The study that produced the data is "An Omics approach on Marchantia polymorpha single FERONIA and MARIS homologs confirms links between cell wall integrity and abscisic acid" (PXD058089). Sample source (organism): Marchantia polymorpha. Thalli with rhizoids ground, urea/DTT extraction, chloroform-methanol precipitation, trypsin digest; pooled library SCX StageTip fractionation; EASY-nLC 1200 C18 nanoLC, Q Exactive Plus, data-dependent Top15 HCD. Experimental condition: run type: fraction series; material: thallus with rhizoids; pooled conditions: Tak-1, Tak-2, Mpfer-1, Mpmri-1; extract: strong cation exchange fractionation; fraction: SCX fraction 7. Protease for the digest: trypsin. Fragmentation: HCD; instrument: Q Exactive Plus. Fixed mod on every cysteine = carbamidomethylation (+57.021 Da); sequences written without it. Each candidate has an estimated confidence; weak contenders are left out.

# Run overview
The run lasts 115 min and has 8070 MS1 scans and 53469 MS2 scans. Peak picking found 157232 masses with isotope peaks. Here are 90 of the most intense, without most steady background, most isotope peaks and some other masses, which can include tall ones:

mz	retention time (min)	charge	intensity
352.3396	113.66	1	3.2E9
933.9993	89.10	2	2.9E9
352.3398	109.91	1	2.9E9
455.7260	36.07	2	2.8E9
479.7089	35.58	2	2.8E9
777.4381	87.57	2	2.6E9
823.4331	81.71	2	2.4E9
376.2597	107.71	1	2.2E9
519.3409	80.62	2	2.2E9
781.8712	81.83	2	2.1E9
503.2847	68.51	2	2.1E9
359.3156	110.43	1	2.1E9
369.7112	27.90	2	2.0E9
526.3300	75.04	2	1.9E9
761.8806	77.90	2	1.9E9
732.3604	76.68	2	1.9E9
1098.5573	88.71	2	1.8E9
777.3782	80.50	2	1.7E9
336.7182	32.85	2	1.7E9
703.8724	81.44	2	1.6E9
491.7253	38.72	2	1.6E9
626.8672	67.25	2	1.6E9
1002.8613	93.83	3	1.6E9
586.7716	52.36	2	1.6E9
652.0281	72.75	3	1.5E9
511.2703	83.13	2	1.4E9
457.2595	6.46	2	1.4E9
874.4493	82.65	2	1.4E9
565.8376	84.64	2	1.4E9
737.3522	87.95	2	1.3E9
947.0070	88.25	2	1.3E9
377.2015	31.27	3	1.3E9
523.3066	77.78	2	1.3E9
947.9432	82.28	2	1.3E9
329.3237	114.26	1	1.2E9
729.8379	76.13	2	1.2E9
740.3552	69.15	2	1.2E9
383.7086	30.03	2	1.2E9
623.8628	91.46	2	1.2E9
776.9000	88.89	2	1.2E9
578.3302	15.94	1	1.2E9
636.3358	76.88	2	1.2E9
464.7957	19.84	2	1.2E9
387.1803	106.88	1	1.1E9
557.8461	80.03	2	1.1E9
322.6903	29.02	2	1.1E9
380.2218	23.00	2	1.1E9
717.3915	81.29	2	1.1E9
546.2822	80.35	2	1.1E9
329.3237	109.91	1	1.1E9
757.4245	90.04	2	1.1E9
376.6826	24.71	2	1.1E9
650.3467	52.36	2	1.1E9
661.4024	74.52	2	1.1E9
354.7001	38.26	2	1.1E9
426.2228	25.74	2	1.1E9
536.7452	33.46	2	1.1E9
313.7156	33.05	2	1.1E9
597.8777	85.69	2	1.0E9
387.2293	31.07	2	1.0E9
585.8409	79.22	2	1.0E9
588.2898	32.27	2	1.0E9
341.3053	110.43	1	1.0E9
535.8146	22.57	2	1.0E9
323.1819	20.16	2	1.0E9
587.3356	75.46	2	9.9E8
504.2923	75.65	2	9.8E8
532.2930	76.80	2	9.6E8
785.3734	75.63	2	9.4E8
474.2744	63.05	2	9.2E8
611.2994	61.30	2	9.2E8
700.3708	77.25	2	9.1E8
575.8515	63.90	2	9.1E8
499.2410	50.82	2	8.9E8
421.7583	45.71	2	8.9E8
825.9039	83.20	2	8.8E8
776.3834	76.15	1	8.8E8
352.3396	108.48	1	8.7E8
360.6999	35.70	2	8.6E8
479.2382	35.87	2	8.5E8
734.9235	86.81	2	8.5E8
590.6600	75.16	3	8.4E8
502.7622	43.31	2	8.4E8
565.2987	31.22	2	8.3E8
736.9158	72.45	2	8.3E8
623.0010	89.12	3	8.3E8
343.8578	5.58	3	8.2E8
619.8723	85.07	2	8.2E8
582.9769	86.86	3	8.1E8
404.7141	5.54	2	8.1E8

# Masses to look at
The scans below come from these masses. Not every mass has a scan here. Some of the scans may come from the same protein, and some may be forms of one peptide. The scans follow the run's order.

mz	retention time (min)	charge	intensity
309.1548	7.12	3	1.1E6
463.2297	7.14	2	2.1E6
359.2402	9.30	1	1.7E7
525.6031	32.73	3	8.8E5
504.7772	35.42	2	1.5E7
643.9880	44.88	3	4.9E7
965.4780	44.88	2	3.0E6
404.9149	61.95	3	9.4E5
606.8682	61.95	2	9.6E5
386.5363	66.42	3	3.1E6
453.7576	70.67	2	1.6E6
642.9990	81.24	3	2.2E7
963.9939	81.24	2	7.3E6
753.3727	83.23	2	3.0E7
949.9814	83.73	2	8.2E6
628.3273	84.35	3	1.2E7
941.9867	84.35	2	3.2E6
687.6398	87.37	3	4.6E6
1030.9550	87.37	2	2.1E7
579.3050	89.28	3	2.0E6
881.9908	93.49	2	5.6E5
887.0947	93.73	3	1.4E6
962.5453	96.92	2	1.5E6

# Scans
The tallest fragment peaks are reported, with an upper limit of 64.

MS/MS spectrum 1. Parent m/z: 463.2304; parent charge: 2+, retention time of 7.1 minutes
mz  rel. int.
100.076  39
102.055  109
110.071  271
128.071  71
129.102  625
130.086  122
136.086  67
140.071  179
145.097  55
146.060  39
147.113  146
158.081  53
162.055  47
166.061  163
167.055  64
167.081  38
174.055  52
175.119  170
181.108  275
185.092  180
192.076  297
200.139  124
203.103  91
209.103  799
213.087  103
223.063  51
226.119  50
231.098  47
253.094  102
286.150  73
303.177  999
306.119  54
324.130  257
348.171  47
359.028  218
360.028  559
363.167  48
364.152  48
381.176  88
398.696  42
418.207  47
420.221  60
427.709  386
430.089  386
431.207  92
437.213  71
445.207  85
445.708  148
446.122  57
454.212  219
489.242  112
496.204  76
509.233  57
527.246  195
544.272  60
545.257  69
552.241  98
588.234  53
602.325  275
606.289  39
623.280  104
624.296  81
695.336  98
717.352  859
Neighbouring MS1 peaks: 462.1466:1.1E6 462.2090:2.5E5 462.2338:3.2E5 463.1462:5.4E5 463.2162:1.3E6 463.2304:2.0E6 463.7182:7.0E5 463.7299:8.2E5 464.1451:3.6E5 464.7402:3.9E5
Marked peaks:
y2	303.177
y6	717.352
b2	209.103
y7++	427.709
a2	181.108
y5	602.325
Imm-H	110.071
b3	324.130
y1	175.119
y4	489.242
b6	623.280
internal HD	253.094
y2-NH3	286.150
b4	437.213
b3-H2O	306.119
y3	418.207
Shortlist:
#1 AHDLADQR	90%
Protein: SAC domain-containing protein (Mp_1g01680, A0AAF6AKG3)

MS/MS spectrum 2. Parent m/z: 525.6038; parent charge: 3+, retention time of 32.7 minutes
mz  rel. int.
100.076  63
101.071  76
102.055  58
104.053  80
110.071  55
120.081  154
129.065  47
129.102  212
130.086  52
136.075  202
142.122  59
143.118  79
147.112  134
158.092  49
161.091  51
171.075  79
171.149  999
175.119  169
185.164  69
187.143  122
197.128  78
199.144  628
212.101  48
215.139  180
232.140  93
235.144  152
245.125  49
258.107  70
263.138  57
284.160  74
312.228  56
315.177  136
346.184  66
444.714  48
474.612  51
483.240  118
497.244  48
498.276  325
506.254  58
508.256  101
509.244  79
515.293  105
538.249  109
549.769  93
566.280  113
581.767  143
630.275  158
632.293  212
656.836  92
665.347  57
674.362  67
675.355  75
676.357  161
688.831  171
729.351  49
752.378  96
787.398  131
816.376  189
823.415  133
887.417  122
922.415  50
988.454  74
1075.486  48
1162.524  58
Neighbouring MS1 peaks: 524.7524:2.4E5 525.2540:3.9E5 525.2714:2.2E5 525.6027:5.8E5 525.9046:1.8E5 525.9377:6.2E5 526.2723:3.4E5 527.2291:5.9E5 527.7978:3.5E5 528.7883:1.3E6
Marked peaks:
a2	171.149
b2	199.144
y12++	632.293
y7	816.376
internal LT	215.139
y13++	688.831
y1	175.119
y5	630.275
y11++	581.767
y8-CH4SO	823.415
internal LT-CO	187.143
y8	887.417
y4	483.240
y5-CH4SO	566.280
y10++	538.249
y7-CH4SO	752.378
y2	232.140
y11-CH4SO++	549.769
y13-CH4SO++	656.836
Imm-M	104.053
internal LT-H2O	197.128
y9	988.454
y3	346.184
y10-CH4SO++	506.254
y11	1162.524
y6-CH4SO	665.347
b3	312.228
Imm-H	110.071
y6	729.351
y1-NH3	158.092
y10	1075.486
Shortlist:
#1 VVLTSSTASVM[+15.9949]HNGR	99%
Protein: NAD-dependent epimerase/dehydratase domain-containing protein (AXG93_4846s1220, A0A176VD60)

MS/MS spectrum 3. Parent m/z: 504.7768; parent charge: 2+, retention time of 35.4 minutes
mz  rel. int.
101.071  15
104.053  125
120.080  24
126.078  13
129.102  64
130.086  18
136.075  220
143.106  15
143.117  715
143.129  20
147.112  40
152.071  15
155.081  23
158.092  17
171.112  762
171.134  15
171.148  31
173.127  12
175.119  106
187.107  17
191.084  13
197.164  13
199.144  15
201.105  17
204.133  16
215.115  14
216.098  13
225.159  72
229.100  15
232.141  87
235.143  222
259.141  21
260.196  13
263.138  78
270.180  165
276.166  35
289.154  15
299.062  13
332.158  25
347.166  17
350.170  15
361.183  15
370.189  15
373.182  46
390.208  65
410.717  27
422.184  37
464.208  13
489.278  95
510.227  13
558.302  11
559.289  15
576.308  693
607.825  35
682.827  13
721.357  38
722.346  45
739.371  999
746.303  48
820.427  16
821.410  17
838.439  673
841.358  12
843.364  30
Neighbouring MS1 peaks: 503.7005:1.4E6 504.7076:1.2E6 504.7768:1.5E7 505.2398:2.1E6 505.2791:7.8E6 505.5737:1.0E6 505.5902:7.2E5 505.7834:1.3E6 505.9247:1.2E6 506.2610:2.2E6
Marked peaks:
y6	739.371
b2	171.112
a2	143.117
y5	576.308
y7	838.439
internal VY-CO	235.143
Imm-Y	136.075
b3	270.180
y1	175.119
y4	489.278
internal VY	263.138
y3	390.208
y3-NH3	373.182
y6-NH3	722.346
y6-H2O	721.357
y2	276.166
internal VV-CO	171.148
y7-H2O++	410.717
internal VYS-H2O	332.158
y2-NH3	259.141
internal SV	187.107
y7-NH3	821.410
y1-NH3	158.092
y7-H2O	820.427
internal VV	199.144
internal VYS	350.170
y6-H2O++	361.183
y6++	370.189
internal NT	216.098
y5-H2O	558.302
Shortlist:
#1 AVVYSVNTR	99%
Protein: NAD-dependent epimerase/dehydratase domain-containing protein (AXG93_4846s1220, A0A176VD60)

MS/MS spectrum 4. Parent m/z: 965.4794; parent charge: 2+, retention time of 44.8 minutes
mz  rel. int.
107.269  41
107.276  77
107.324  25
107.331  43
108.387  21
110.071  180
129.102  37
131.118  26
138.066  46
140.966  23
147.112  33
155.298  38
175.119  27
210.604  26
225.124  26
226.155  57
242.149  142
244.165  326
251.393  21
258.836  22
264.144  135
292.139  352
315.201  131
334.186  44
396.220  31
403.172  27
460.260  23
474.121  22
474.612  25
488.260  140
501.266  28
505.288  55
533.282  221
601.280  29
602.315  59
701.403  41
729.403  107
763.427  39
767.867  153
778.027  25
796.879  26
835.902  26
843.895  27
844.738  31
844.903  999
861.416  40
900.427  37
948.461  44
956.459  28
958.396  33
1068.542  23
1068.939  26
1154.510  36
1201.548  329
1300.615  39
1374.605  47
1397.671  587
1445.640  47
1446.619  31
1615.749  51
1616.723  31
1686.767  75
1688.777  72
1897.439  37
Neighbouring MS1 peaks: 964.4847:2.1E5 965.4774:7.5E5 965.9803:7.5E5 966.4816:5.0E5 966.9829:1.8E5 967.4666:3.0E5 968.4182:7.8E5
Marked peaks:
y16++	844.903
y13	1397.671
internal PGH	292.139
y11	1201.548
y2	244.165
b5	533.282
Imm-H	110.071
y14++	767.867
b2	242.149
internal PGHPV	488.260
y3	315.201
b7	729.403
y6	602.315
y2-H2O	226.155
a5	505.288
b15	1615.749
internal HPV	334.186
a7	701.403
y8	861.416
y12	1300.615
y17-NH3++	900.427
y1-H2O	129.102
y1	147.112
b4	396.220
y11++	601.280
y5	501.266
b16++	843.895
y16-H2O++	835.902
b2-NH3	225.124
Shortlist:
#1 LQPGHPVPNECVTGEAPK	99%
Protein: NAD-dependent epimerase/dehydratase domain-containing protein (AXG93_4846s1220, A0A176VD60)

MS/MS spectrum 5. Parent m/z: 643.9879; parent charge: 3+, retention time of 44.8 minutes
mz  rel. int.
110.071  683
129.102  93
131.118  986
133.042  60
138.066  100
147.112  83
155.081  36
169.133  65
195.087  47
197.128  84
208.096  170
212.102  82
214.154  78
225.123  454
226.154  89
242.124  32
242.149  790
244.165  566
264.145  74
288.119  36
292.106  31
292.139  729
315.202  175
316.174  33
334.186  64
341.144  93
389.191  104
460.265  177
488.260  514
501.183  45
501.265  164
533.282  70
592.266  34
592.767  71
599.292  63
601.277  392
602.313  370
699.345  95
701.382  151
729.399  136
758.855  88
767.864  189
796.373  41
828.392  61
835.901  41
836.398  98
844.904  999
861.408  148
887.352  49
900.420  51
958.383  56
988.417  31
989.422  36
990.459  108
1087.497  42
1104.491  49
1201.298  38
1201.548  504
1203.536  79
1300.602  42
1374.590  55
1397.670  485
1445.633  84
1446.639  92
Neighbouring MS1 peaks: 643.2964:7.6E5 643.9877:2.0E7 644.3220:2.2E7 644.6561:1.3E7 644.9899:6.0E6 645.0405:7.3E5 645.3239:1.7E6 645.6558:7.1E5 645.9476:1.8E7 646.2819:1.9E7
The same neutral mass as scan 4, at another charge and at about the same time. Shared peaks include scan 4's y5, y6, y8, y11, y11++, y13, y14++ and y16++.
Marked peaks:
y16++	844.904
b2	242.149
internal PGH	292.139
Imm-H	110.071
y2	244.165
internal PGHPV	488.260
y11	1201.548
y13	1397.670
b2-NH3	225.123
y11++	601.277
y6	602.313
y14++	767.864
y3	315.202
y5	501.265
y7	701.382
y8	861.408
b7	729.399
y9	990.459
internal PGHP	389.191
y16-NH3++	836.398
y13++	699.345
y1-H2O	129.102
internal PNE	341.144
y2-H2O	226.154
y14-H2O++	758.855
internal PV	197.128
y1	147.112
internal PN	212.102
a2	214.154
y11-NH3++	592.767
b5	533.282
internal PV-CO	169.133
internal HPV	334.186
Imm-C(cam)	133.042
y17-NH3++	900.420
y10	1104.491
internal GH	195.087
y15++	796.373
y16-H2O++	835.901
internal TGE	288.119
internal PG	155.081
y11-H2O++	592.266
Shortlist:
#1 LQPGHPVPNECVTGEAPK	99%
Protein: NAD-dependent epimerase/dehydratase domain-containing protein (AXG93_4846s1220, A0A176VD60)

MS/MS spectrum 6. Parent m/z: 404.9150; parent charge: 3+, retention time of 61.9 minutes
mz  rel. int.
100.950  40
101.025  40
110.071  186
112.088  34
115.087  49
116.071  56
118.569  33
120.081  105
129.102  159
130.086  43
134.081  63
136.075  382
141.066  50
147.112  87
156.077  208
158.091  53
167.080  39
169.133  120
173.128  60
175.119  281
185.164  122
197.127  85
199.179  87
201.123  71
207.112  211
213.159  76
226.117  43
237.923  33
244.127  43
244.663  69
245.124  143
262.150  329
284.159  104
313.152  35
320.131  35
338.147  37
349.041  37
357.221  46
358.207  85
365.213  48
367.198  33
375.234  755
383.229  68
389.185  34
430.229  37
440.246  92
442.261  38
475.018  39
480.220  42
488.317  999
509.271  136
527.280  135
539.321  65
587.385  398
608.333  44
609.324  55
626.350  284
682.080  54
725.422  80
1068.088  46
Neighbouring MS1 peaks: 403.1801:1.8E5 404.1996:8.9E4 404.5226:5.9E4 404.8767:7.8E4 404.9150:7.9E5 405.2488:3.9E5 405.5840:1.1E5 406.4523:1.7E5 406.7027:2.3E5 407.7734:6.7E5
Marked peaks:
y4	488.317
y3	375.234
y5	587.385
y2	262.150
b6	626.350
y1	175.119
y2-NH3	245.124
b5-H2O	509.271
b5	527.280
internal VL-CO	185.164
internal PV-CO	169.133
internal PVS	284.159
b4	440.246
y3-NH3	358.207
internal PV	197.127
b7	725.422
internal VL	213.159
internal LS	201.123
y4++	244.663
internal PVSV	383.229
internal LS-CO	173.128
b6-NH3	609.324
y1-NH3	158.091
y3-H2O	357.221
b6-H2O	608.333
b2-H2O	226.117
b2	244.127
Imm-R-NH3	112.088
Shortlist:
#1 DKPVSVVLLSR	98%
Protein: SAC domain-containing protein (Mp_1g01680, A0AAF6AKG3)

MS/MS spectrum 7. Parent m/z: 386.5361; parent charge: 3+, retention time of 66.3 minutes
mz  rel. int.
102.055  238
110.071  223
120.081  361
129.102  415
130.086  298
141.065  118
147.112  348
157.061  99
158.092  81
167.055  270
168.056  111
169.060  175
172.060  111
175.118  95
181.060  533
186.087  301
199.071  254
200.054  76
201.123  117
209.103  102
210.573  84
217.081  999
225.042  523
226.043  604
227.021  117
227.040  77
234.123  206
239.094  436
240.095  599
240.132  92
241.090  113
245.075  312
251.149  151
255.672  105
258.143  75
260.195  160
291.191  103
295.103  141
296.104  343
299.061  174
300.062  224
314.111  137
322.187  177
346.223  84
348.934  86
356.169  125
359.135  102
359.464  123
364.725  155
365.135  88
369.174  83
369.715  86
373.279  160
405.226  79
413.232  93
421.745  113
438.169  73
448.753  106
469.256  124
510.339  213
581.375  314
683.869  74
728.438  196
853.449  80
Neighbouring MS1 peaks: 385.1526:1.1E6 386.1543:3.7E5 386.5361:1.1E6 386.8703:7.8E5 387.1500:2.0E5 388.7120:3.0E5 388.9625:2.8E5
Marked peaks:
a2	217.081
y1-H2O	129.102
Imm-F	120.081
y1	147.112
y5	581.375
b2	245.075
y1-NH3	130.086
Imm-E	102.055
Imm-H	110.071
y4	510.339
y6	728.438
internal AHL	322.187
y2	260.195
y3	373.279
y6++	364.725
internal FAH	356.169
internal FAHL	469.256
y7++	421.745
y8-NH3++	448.753
y4++	255.672
y5++	291.191
y7-NH3++	413.232
Shortlist:
#1 DEANFAHLLK	99%
Protein: SAC domain-containing protein (Mp_1g01680, A0AAF6AKG3)

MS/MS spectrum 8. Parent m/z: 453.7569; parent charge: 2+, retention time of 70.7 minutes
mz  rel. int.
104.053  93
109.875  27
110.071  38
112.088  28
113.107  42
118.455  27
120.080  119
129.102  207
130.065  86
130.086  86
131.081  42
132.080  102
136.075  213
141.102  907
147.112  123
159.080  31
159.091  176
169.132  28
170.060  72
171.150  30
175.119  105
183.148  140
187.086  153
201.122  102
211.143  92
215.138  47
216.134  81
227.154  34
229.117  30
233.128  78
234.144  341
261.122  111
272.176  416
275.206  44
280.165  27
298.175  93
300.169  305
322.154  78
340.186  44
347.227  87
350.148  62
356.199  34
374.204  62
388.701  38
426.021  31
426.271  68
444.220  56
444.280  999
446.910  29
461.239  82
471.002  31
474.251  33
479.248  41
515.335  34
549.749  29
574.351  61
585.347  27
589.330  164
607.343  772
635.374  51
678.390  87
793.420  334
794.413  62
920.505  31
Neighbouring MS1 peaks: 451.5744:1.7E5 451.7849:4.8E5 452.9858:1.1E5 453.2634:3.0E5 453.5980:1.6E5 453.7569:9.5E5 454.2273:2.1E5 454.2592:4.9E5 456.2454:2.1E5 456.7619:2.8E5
Marked peaks:
y4	444.280
y5	607.343
a2	272.176
y2	234.144
y6	793.420
b2	300.169
Imm-Y	136.075
y1-H2O	129.102
Imm-W	159.091
y5-H2O	589.330
internal PL-CO	183.148
y1	147.112
internal YP	261.122
internal LS	201.122
internal PLS	298.175
internal PL	211.143
y3	347.227
y1-NH3	130.086
internal YPLS	461.239
y2-H2O	216.134
internal YP-CO	233.128
internal WY-CO	322.154
y4-H2O	426.271
internal YPL	374.204
internal WY	350.148
y6-NH3++	388.701
internal PLS-H2O	280.165
Shortlist:
#1 IWYPLSK	99%
Protein: NAD-dependent epimerase/dehydratase domain-containing protein (AXG93_4846s1220, A0A176VD60)

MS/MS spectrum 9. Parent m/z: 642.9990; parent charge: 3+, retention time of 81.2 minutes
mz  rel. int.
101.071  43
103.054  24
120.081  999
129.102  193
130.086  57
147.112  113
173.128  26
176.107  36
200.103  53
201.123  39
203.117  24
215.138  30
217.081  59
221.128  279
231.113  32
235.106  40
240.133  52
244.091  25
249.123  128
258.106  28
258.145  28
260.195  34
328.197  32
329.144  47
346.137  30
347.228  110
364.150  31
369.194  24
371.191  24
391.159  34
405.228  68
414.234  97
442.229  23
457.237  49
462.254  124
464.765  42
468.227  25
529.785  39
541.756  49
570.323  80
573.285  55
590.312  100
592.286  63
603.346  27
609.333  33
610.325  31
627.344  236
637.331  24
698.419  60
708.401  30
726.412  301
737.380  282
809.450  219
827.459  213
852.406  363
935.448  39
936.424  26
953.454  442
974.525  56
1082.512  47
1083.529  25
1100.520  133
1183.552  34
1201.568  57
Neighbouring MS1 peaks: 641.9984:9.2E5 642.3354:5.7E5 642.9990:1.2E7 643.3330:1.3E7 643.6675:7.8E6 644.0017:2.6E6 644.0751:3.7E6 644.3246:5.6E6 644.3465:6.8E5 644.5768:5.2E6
Marked peaks:
Imm-F	120.081
y8	953.454
y7	852.406
b7	726.412
y6	737.380
internal TF-CO	221.128
b6	627.344
b8-H2O	809.450
b8	827.459
y1-H2O	129.102
y9	1100.520
internal TF	249.123
y4	462.254
y1	147.112
y3	347.228
y5	590.312
b8++	414.234
b5	570.323
b8-H2O++	405.228
y10-H2O++	592.286
a7	698.419
internal TD	217.081
y10	1201.568
y1-NH3	130.086
b9	974.525
y5-NH3	573.285
internal AQ	200.103
internal GVT-H2O	240.133
b4	457.237
y9-H2O++	541.756
internal AQE	329.144
y9-H2O	1082.512
Imm-Q	101.071
y8-H2O	935.448
internal VT	201.123
internal DFQ	391.159
y2	260.195
y10-H2O	1183.552
b6-H2O	609.333
internal TF-H2O	231.113
b3	328.197
internal FTD	364.150
internal FTD-H2O	346.137
b7-H2O	708.401
internal QE	258.106
internal GVT	258.145
internal VT-CO	173.128
y8-NH3	936.424
internal QD	244.091
y8-H2O++	468.227
y6++	369.194
internal QEL	371.191
internal AQEL	442.229
Shortlist:
#1 KAQELGVTFTDFQDSLK	99%
Protein: NAD-dependent epimerase/dehydratase domain-containing protein (AXG93_4846s1220, A0A176VD60)

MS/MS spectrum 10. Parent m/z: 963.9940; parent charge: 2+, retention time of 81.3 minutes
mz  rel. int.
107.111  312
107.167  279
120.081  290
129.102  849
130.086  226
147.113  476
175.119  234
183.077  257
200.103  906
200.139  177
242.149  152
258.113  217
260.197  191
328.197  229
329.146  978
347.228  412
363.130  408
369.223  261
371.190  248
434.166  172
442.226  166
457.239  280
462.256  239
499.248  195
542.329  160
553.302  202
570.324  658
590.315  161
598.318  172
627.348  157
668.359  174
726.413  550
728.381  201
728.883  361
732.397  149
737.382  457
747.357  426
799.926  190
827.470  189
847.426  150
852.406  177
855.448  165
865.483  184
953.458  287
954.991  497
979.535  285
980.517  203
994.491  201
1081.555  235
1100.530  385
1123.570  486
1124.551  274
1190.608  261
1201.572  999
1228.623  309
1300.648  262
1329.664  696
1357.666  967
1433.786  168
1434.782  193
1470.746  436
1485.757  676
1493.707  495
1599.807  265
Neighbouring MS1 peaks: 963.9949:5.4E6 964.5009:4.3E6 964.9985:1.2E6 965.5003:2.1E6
Same neutral mass as scan 9, in a different charge state and at about the same time. Shared peaks include scan 9's y3, y4, y5, y6, y7, y8, y9 and y10.
Marked peaks:
y10	1201.572
internal AQE	329.146
y12	1357.666
internal AQ	200.103
y1-H2O	129.102
b5	570.324
b7	726.413
p-H2O++	954.991
y1	147.113
y6	737.382
y13	1470.746
y3	347.228
y9	1100.530
Imm-F	120.081
y8	953.458
b4	457.239
y14	1599.807
y11	1300.648
b11	1190.608
internal QEL	371.190
y4	462.256
b3	328.197
y1-NH3	130.086
b5-NH3	553.302
y2	260.197
b8	827.470
b2	200.139
y7	852.406
internal AQEL	442.226
y5	590.315
a5	542.329
b6	627.348
Shortlist:
#1 KAQELGVTFTDFQDSLK	99%
Protein: NAD-dependent epimerase/dehydratase domain-containing protein (AXG93_4846s1220, A0A176VD60)
Probably co-isolated: LQTVTNFGSPITPAMPPR (2+, m/z 964.01): y1 175.119, b2 242.149, y3 369.223, y6 668.359, y9 979.535, y14 1485.757

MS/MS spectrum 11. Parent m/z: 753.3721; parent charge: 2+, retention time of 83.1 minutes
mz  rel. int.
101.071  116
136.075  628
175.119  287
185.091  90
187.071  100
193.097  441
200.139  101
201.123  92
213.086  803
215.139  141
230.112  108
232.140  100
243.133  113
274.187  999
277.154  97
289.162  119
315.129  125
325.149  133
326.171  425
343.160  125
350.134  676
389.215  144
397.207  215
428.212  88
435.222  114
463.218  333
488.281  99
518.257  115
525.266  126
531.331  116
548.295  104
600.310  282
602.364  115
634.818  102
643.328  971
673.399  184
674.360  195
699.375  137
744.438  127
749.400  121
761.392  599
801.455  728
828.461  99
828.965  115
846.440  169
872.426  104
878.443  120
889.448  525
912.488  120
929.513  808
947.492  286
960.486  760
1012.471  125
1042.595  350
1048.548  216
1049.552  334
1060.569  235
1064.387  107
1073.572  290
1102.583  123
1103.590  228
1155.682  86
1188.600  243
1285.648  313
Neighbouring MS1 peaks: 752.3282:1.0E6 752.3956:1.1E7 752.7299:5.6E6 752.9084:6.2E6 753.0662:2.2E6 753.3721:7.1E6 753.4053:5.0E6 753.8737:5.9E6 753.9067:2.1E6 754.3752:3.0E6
Marked peaks:
y2	274.187
y11++	643.328
internal PD	213.086
y8	960.486
Imm-Y	136.075
y6	761.392
y7	889.448
a2	193.097
internal PDL	326.171
y11	1285.648
y9	1073.572
y1	175.119
y10	1188.600
internal PDLA	397.207
y5	674.360
y3	389.215
internal PDLAQ	525.266
Imm-Q	101.071
y7-NH3	872.426
y11-NH3++	634.818
y4	488.281
internal PD-CO	185.091
internal DLAQ	428.212
Shortlist:
#1 GYPDLAQSWVDVR	99%
Protein: NAD-dependent epimerase/dehydratase domain-containing protein (AXG93_4846s1220, A0A176VD60)

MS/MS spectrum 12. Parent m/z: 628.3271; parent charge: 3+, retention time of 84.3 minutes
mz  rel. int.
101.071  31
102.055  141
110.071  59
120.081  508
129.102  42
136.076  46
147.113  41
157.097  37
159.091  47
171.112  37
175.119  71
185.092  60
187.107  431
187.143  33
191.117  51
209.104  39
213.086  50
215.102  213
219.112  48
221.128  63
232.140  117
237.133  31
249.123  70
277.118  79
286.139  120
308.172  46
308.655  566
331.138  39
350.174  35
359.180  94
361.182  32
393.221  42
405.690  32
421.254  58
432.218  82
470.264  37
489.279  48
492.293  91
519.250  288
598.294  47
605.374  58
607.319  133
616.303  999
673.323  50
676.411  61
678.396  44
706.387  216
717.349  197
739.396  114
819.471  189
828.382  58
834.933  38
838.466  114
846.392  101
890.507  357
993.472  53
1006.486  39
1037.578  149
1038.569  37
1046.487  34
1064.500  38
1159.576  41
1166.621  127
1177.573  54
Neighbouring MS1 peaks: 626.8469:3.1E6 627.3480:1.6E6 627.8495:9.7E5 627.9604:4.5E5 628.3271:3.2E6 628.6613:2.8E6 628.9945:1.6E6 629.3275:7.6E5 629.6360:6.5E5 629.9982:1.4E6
Marked peaks:
y6	616.303
y6++	308.655
Imm-F	120.081
a2	187.107
b9	890.507
y5	519.250
b7	706.387
b2	215.102
y7	717.349
b8	819.471
b10	1037.578
Imm-E	102.055
b6	607.319
b11	1166.621
b3	286.139
y2	232.140
y8	846.392
y7++	359.180
y4	432.218
internal FE	277.118
y1	175.119
internal FE-CO	249.123
internal PS	185.092
Imm-H	110.071
internal LAHV	421.254
y8-H2O	828.382
y11	1177.573
y9	993.472
internal AF-CO	191.117
internal AF	219.112
y6-H2O	598.294
internal AHV	308.172
a7	678.396
internal ALAH	393.221
y11-H2O	1159.576
internal AH	209.104
y10	1064.500
y16++	834.933
b5	470.264
internal VA	171.112
internal PS-CO	157.097
y7-H2O++	350.174
y10-H2O	1046.487
y3	361.182
internal HV	237.133
Shortlist:
#1 DVALAHVLAFETPSAEGR	99%
Protein: NAD-dependent epimerase/dehydratase domain-containing protein (AXG93_4846s1220, A0A176VD60)

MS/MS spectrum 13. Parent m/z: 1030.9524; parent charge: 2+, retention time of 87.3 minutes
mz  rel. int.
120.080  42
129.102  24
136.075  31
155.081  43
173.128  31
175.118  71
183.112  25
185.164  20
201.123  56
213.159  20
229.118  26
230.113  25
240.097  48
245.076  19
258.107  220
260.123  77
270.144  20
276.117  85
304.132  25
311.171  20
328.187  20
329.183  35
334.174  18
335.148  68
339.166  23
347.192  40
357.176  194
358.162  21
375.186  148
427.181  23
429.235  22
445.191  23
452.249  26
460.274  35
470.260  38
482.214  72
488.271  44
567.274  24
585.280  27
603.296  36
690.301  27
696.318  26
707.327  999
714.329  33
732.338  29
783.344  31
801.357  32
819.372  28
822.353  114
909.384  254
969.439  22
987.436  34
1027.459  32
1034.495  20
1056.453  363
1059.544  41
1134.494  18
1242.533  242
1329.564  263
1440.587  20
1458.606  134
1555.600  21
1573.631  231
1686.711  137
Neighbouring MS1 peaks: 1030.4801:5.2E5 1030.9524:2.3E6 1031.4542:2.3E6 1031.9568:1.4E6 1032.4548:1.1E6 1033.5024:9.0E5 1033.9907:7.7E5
Marked peaks:
y5	707.327
y8	1056.453
y10	1329.564
y7	909.384
y9	1242.533
y12	1573.631
b3-H2O	258.107
b4-H2O	357.176
b4	375.186
y13	1686.711
y11	1458.606
y6	822.353
b3	276.117
y3	482.214
y1	175.118
y2	335.148
internal TV	201.123
b5	488.271
Imm-F	120.080
a4	347.192
b5-H2O	470.260
b6	603.296
a5	460.274
y16++	987.436
b7-H2O	714.329
b8-H2O	801.357
internal TV-CO	173.128
b7	732.338
b8	819.372
b6-H2O	585.280
y5-NH3	690.301
internal LD	229.118
internal TV-H2O	183.112
internal LDES	445.191
internal TVLD	429.235
internal LDE	358.162
internal VL	213.159
y11-H2O	1440.587
internal VLD	328.187
internal VL-CO	185.164
internal DE	245.076
Shortlist:
#1 SSTVLDESWFSDPQFCR	99%
Protein: NAD-dependent epimerase/dehydratase domain-containing protein (AXG93_4846s1220, A0A176VD60)

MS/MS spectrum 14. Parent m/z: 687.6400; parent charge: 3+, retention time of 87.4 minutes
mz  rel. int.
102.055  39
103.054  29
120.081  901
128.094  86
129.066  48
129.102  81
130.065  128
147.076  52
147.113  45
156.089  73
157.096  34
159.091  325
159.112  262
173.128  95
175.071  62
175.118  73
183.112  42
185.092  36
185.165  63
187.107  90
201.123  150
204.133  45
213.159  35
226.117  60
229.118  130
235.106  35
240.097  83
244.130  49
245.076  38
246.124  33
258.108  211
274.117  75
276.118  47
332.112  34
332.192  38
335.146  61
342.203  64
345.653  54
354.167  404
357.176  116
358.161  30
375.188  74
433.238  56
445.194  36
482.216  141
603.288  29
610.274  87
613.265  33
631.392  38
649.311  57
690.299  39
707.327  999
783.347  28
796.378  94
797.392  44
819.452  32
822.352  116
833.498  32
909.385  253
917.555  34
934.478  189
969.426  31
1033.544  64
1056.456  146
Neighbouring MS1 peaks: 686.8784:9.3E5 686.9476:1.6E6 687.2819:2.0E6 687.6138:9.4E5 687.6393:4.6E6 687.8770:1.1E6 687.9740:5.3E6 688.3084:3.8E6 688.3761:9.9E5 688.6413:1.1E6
The same neutral mass as scan 13, at another charge and at about the same time. The peaks in common include that scan's b4, y1, y2, y3, y5, y6, y7 and y8.
Marked peaks:
y5	707.327
Imm-F	120.081
y5++	354.167
Imm-W	159.091
y7	909.385
b3-H2O	258.108
internal TV	201.123
y8	1056.456
y3	482.216
internal LD	229.118
y6	822.352
b4-H2O	357.176
internal TV-CO	173.128
y4	610.274
internal SW	274.117
b4	375.188
y1	175.118
internal VL-CO	185.165
b2	175.071
y2	335.146
internal PQ	226.117
y5-NH3++	345.653
a2	147.076
b3	276.118
internal TV-H2O	183.112
Imm-E	102.055
y5-NH3	690.299
internal DE	245.076
internal LDES	445.194
internal VL	213.159
internal FS	235.106
internal SW-CO	246.124
internal LDE	358.161
Shortlist:
#1 SSTVLDESWFSDPQFCR	99%
Protein: NAD-dependent epimerase/dehydratase domain-containing protein (AXG93_4846s1220, A0A176VD60)

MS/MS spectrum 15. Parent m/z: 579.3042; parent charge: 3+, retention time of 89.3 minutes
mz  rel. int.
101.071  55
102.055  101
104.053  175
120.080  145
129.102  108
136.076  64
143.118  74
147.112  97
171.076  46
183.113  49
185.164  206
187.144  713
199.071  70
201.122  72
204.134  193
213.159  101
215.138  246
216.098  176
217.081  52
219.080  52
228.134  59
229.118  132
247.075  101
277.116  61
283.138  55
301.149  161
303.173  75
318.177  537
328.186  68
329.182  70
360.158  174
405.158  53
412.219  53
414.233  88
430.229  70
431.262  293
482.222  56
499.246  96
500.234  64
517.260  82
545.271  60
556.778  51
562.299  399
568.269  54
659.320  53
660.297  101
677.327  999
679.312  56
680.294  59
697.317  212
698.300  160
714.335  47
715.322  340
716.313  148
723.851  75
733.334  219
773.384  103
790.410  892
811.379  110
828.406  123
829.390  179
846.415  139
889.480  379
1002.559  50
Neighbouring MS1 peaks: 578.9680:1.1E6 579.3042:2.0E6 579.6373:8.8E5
Marked peaks:
y6	677.327
y7	790.410
a2	187.144
y3	318.177
y5	562.299
y8	889.480
b7-H2O	715.322
y4	431.262
b2	215.138
b7	733.334
internal IV-CO	185.164
y2	204.134
b8-NH3	829.390
internal NT	216.098
Imm-M	104.053
internal LDM	360.158
y3-NH3	301.149
b7-NH3	716.313
b8	846.415
internal LD	229.118
b8-H2O	828.406
y1-H2O	129.102
y7-NH3	773.384
Imm-E	102.055
y6-NH3	660.297
internal IV	213.159
internal DM	247.075
y1	147.112
b5-H2O	499.246
y4-NH3	414.233
b5	517.260
internal LD-CO	201.122
b3	329.182
internal SE-H2O	199.071
b4	430.229
internal VLD	328.186
b5-NH3	500.234
y5-NH3	545.271
internal LN	228.134
b4-H2O	412.219
internal TSSE	405.158
y6-H2O	659.320
internal DM-CO	219.080
internal SE	217.081
y9	1002.559
Shortlist:
#1 TLNTSSEIVLDMLNGK as its M+1 isotope	99%
Protein: NAD-dependent epimerase/dehydratase domain-containing protein (AXG93_4846s1220, A0A176VD60)

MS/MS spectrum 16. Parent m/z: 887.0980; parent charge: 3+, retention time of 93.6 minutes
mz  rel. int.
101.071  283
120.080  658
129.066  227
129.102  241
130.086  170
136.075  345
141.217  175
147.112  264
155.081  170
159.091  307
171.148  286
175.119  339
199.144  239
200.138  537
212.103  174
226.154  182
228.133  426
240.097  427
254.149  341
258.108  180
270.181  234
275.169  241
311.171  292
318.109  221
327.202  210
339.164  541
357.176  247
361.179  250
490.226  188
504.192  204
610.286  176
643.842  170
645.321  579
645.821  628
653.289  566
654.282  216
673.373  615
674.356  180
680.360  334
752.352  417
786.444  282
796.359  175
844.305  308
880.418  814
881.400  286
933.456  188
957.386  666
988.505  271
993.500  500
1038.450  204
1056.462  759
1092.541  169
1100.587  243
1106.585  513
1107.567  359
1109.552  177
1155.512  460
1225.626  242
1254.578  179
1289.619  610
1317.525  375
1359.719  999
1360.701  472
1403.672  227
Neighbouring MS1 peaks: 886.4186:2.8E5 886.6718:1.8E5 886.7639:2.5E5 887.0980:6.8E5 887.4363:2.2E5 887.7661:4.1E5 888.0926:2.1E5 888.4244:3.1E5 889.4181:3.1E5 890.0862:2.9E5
Marked peaks:
p-H2O+++	880.418
b9	1056.462
b8	957.386
Imm-F	120.080
y11++ 13C	645.821
y6	673.373
y11	1289.619
y11++	645.321
b10	1155.512
b7	844.305
internal VNP	311.171
Imm-Q	101.071
y7	786.444
y1	147.112
y11-CH4SO	1225.626
y2	275.169
y1-H2O	129.102
internal VLG	270.181
y12	1403.672
internal PCM[+15.9949]V	504.192
b9-H2O	1038.450
b11	1254.578
y1-NH3	130.086
Shortlist:
#1 EHAEDFDLVVVNPCM[+15.9949]VLGPMLQK as its M+2 isotope	90%
Protein: NAD-dependent epimerase/dehydratase domain-containing protein (AXG93_4846s1220, A0A176VD60)
Probably co-isolated: EQVFSTYSDNQPGVLIQVYEGER (3+, m/z 886.76): y1 175.119, b2 258.108, b3 357.176, y3 361.179, y6 752.352, y12 1359.719

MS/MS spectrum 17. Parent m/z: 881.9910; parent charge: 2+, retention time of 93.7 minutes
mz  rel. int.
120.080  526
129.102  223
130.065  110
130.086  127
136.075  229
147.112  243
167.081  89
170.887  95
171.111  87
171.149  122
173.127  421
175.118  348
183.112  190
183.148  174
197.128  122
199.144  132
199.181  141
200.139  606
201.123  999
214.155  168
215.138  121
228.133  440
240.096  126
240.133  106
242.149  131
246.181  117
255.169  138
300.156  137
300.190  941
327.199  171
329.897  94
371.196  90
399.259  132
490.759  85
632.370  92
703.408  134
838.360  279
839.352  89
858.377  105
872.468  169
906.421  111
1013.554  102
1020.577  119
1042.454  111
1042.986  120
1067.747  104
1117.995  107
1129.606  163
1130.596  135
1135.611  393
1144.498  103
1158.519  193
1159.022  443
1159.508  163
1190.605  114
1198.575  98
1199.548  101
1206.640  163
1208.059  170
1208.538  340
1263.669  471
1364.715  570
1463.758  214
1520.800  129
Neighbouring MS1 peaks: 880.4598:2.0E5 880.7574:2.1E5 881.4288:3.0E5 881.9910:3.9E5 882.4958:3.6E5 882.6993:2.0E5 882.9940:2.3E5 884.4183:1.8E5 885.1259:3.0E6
Marked peaks:
b2	201.123
b3	300.190
y13	1364.715
Imm-F	120.080
y12	1263.669
a2	173.127
y10	1135.611
y1	147.112
y1-H2O	129.102
b2-H2O	183.112
y11	1206.640
y6	703.408
b4	399.259
internal VV	199.144
y1-NH3	130.086
internal VV-CO	171.149
y9	1020.577
y2	246.181
y5	632.370
Shortlist:
#1 TVVVTGAN[+0.9840]GFIASWLVK	99%
Protein: NAD-dependent epimerase/dehydratase domain-containing protein (AXG93_4846s1220, A0A176VD60)

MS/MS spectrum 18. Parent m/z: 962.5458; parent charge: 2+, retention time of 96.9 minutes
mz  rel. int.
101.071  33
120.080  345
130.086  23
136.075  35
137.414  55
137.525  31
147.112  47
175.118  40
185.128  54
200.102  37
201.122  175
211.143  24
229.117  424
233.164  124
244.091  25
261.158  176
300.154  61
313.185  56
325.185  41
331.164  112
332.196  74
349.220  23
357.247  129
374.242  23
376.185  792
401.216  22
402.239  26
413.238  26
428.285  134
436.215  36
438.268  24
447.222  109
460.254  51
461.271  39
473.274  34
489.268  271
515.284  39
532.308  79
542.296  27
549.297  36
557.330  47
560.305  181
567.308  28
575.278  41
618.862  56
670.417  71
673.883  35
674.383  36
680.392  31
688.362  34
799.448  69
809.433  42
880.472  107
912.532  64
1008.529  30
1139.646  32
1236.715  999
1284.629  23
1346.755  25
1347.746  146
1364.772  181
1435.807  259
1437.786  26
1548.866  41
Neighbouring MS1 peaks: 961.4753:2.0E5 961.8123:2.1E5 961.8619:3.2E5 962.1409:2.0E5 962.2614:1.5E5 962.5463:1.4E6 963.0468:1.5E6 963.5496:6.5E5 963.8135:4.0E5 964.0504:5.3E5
Marked peaks:
y11	1236.715
b3	376.185
b2	229.117
Imm-F	120.080
b4	489.268
y13	1435.807
b5	560.305
y12	1364.772
internal LF	261.158
a2	201.122
y12-NH3	1347.746
y4	428.285
y3	357.247
internal LF-CO	233.164
a5	532.308
internal FLA	332.196
y6	670.417
y7	799.448
y8	912.532
y11++	618.862
internal LAQ	313.185
internal LA	185.128
internal FLAQ	460.254
y5	557.330
y1	147.112
internal PNL	325.185
a4	461.271
internal AQ	200.102
y12-NH3++	674.383
y12-H2O++	673.883
b6	688.362
Imm-Q	101.071
internal PNLLEL	680.392
internal PNLLE	567.308
b5-H2O	542.296
y12-H2O	1346.755
internal PI	211.143
internal PNLL	438.268
internal LFL	374.242
y1-NH3	130.086
Shortlist:
#1 DLFLAQPNLLELEAPIK	50%
#2 DIFLAQPNLLELEAPIK	50%
Protein: Uncharacterized protein (AXG93_601s1000, A0A176WLH6)

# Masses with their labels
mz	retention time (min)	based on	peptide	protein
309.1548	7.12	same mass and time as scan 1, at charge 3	AHDLADQR	SAC domain-containing protein (A0AAF6AKG3)
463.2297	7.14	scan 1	AHDLADQR	SAC domain-containing protein (A0AAF6AKG3)
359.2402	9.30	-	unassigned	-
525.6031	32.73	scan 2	VVLTSSTASVM[+15.9949]HNGR	NAD-dependent epimerase/dehydratase domain-containing protein (A0A176VD60)
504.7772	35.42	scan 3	AVVYSVNTR	NAD-dependent epimerase/dehydratase domain-containing protein (A0A176VD60)
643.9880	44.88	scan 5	LQPGHPVPNECVTGEAPK	NAD-dependent epimerase/dehydratase domain-containing protein (A0A176VD60)
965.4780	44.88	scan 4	LQPGHPVPNECVTGEAPK	NAD-dependent epimerase/dehydratase domain-containing protein (A0A176VD60)
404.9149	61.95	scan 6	DKPVSVVLLSR	SAC domain-containing protein (A0AAF6AKG3)
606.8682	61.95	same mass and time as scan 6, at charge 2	DKPVSVVLLSR	SAC domain-containing protein (A0AAF6AKG3)
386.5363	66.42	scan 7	DEANFAHLLK	SAC domain-containing protein (A0AAF6AKG3)
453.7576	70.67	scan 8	IWYPLSK	NAD-dependent epimerase/dehydratase domain-containing protein (A0A176VD60)
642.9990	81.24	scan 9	KAQELGVTFTDFQDSLK	NAD-dependent epimerase/dehydratase domain-containing protein (A0A176VD60)
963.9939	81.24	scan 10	KAQELGVTFTDFQDSLK	NAD-dependent epimerase/dehydratase domain-containing protein (A0A176VD60)
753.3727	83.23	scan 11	GYPDLAQSWVDVR	NAD-dependent epimerase/dehydratase domain-containing protein (A0A176VD60)
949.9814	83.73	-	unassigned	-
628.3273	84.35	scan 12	DVALAHVLAFETPSAEGR	NAD-dependent epimerase/dehydratase domain-containing protein (A0A176VD60)
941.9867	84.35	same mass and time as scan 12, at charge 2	DVALAHVLAFETPSAEGR	NAD-dependent epimerase/dehydratase domain-containing protein (A0A176VD60)
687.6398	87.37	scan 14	SSTVLDESWFSDPQFCR	NAD-dependent epimerase/dehydratase domain-containing protein (A0A176VD60)
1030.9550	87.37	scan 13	SSTVLDESWFSDPQFCR	NAD-dependent epimerase/dehydratase domain-containing protein (A0A176VD60)
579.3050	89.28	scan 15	TLNTSSEIVLDMLNGK as its M+1 isotope	NAD-dependent epimerase/dehydratase domain-containing protein (A0A176VD60)
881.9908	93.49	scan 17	TVVVTGAN[+0.9840]GFIASWLVK	NAD-dependent epimerase/dehydratase domain-containing protein (A0A176VD60)
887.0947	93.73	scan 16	EHAEDFDLVVVNPCM[+15.9949]VLGPMLQK as its M+2 isotope	NAD-dependent epimerase/dehydratase domain-containing protein (A0A176VD60)
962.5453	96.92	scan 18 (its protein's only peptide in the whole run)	DLFLAQPNLLELEAPIK (I or L uncertain)	Uncharacterized protein (A0A176WLH6) (rests on one peptide)

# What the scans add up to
- Scans 1, 6 and 7: 3 peptides of SAC domain-containing protein (Mp_1g01680, A0AAF6AKG3). These scans cover residues 136-145, 168-175 and 224-234 of its 605 residues.
- Scans 2, 3, 4, 5, 8, 9, 10, 11, 12, 13, 14, 15, 16 and 17: 11 peptides of NAD-dependent epimerase/dehydratase domain-containing protein (AXG93_4846s1220, A0A176VD60). These scans cover residues 5-21, 176-190, 194-210, 214-220, 233-271, 274-304 and 324-367 of its 546 residues.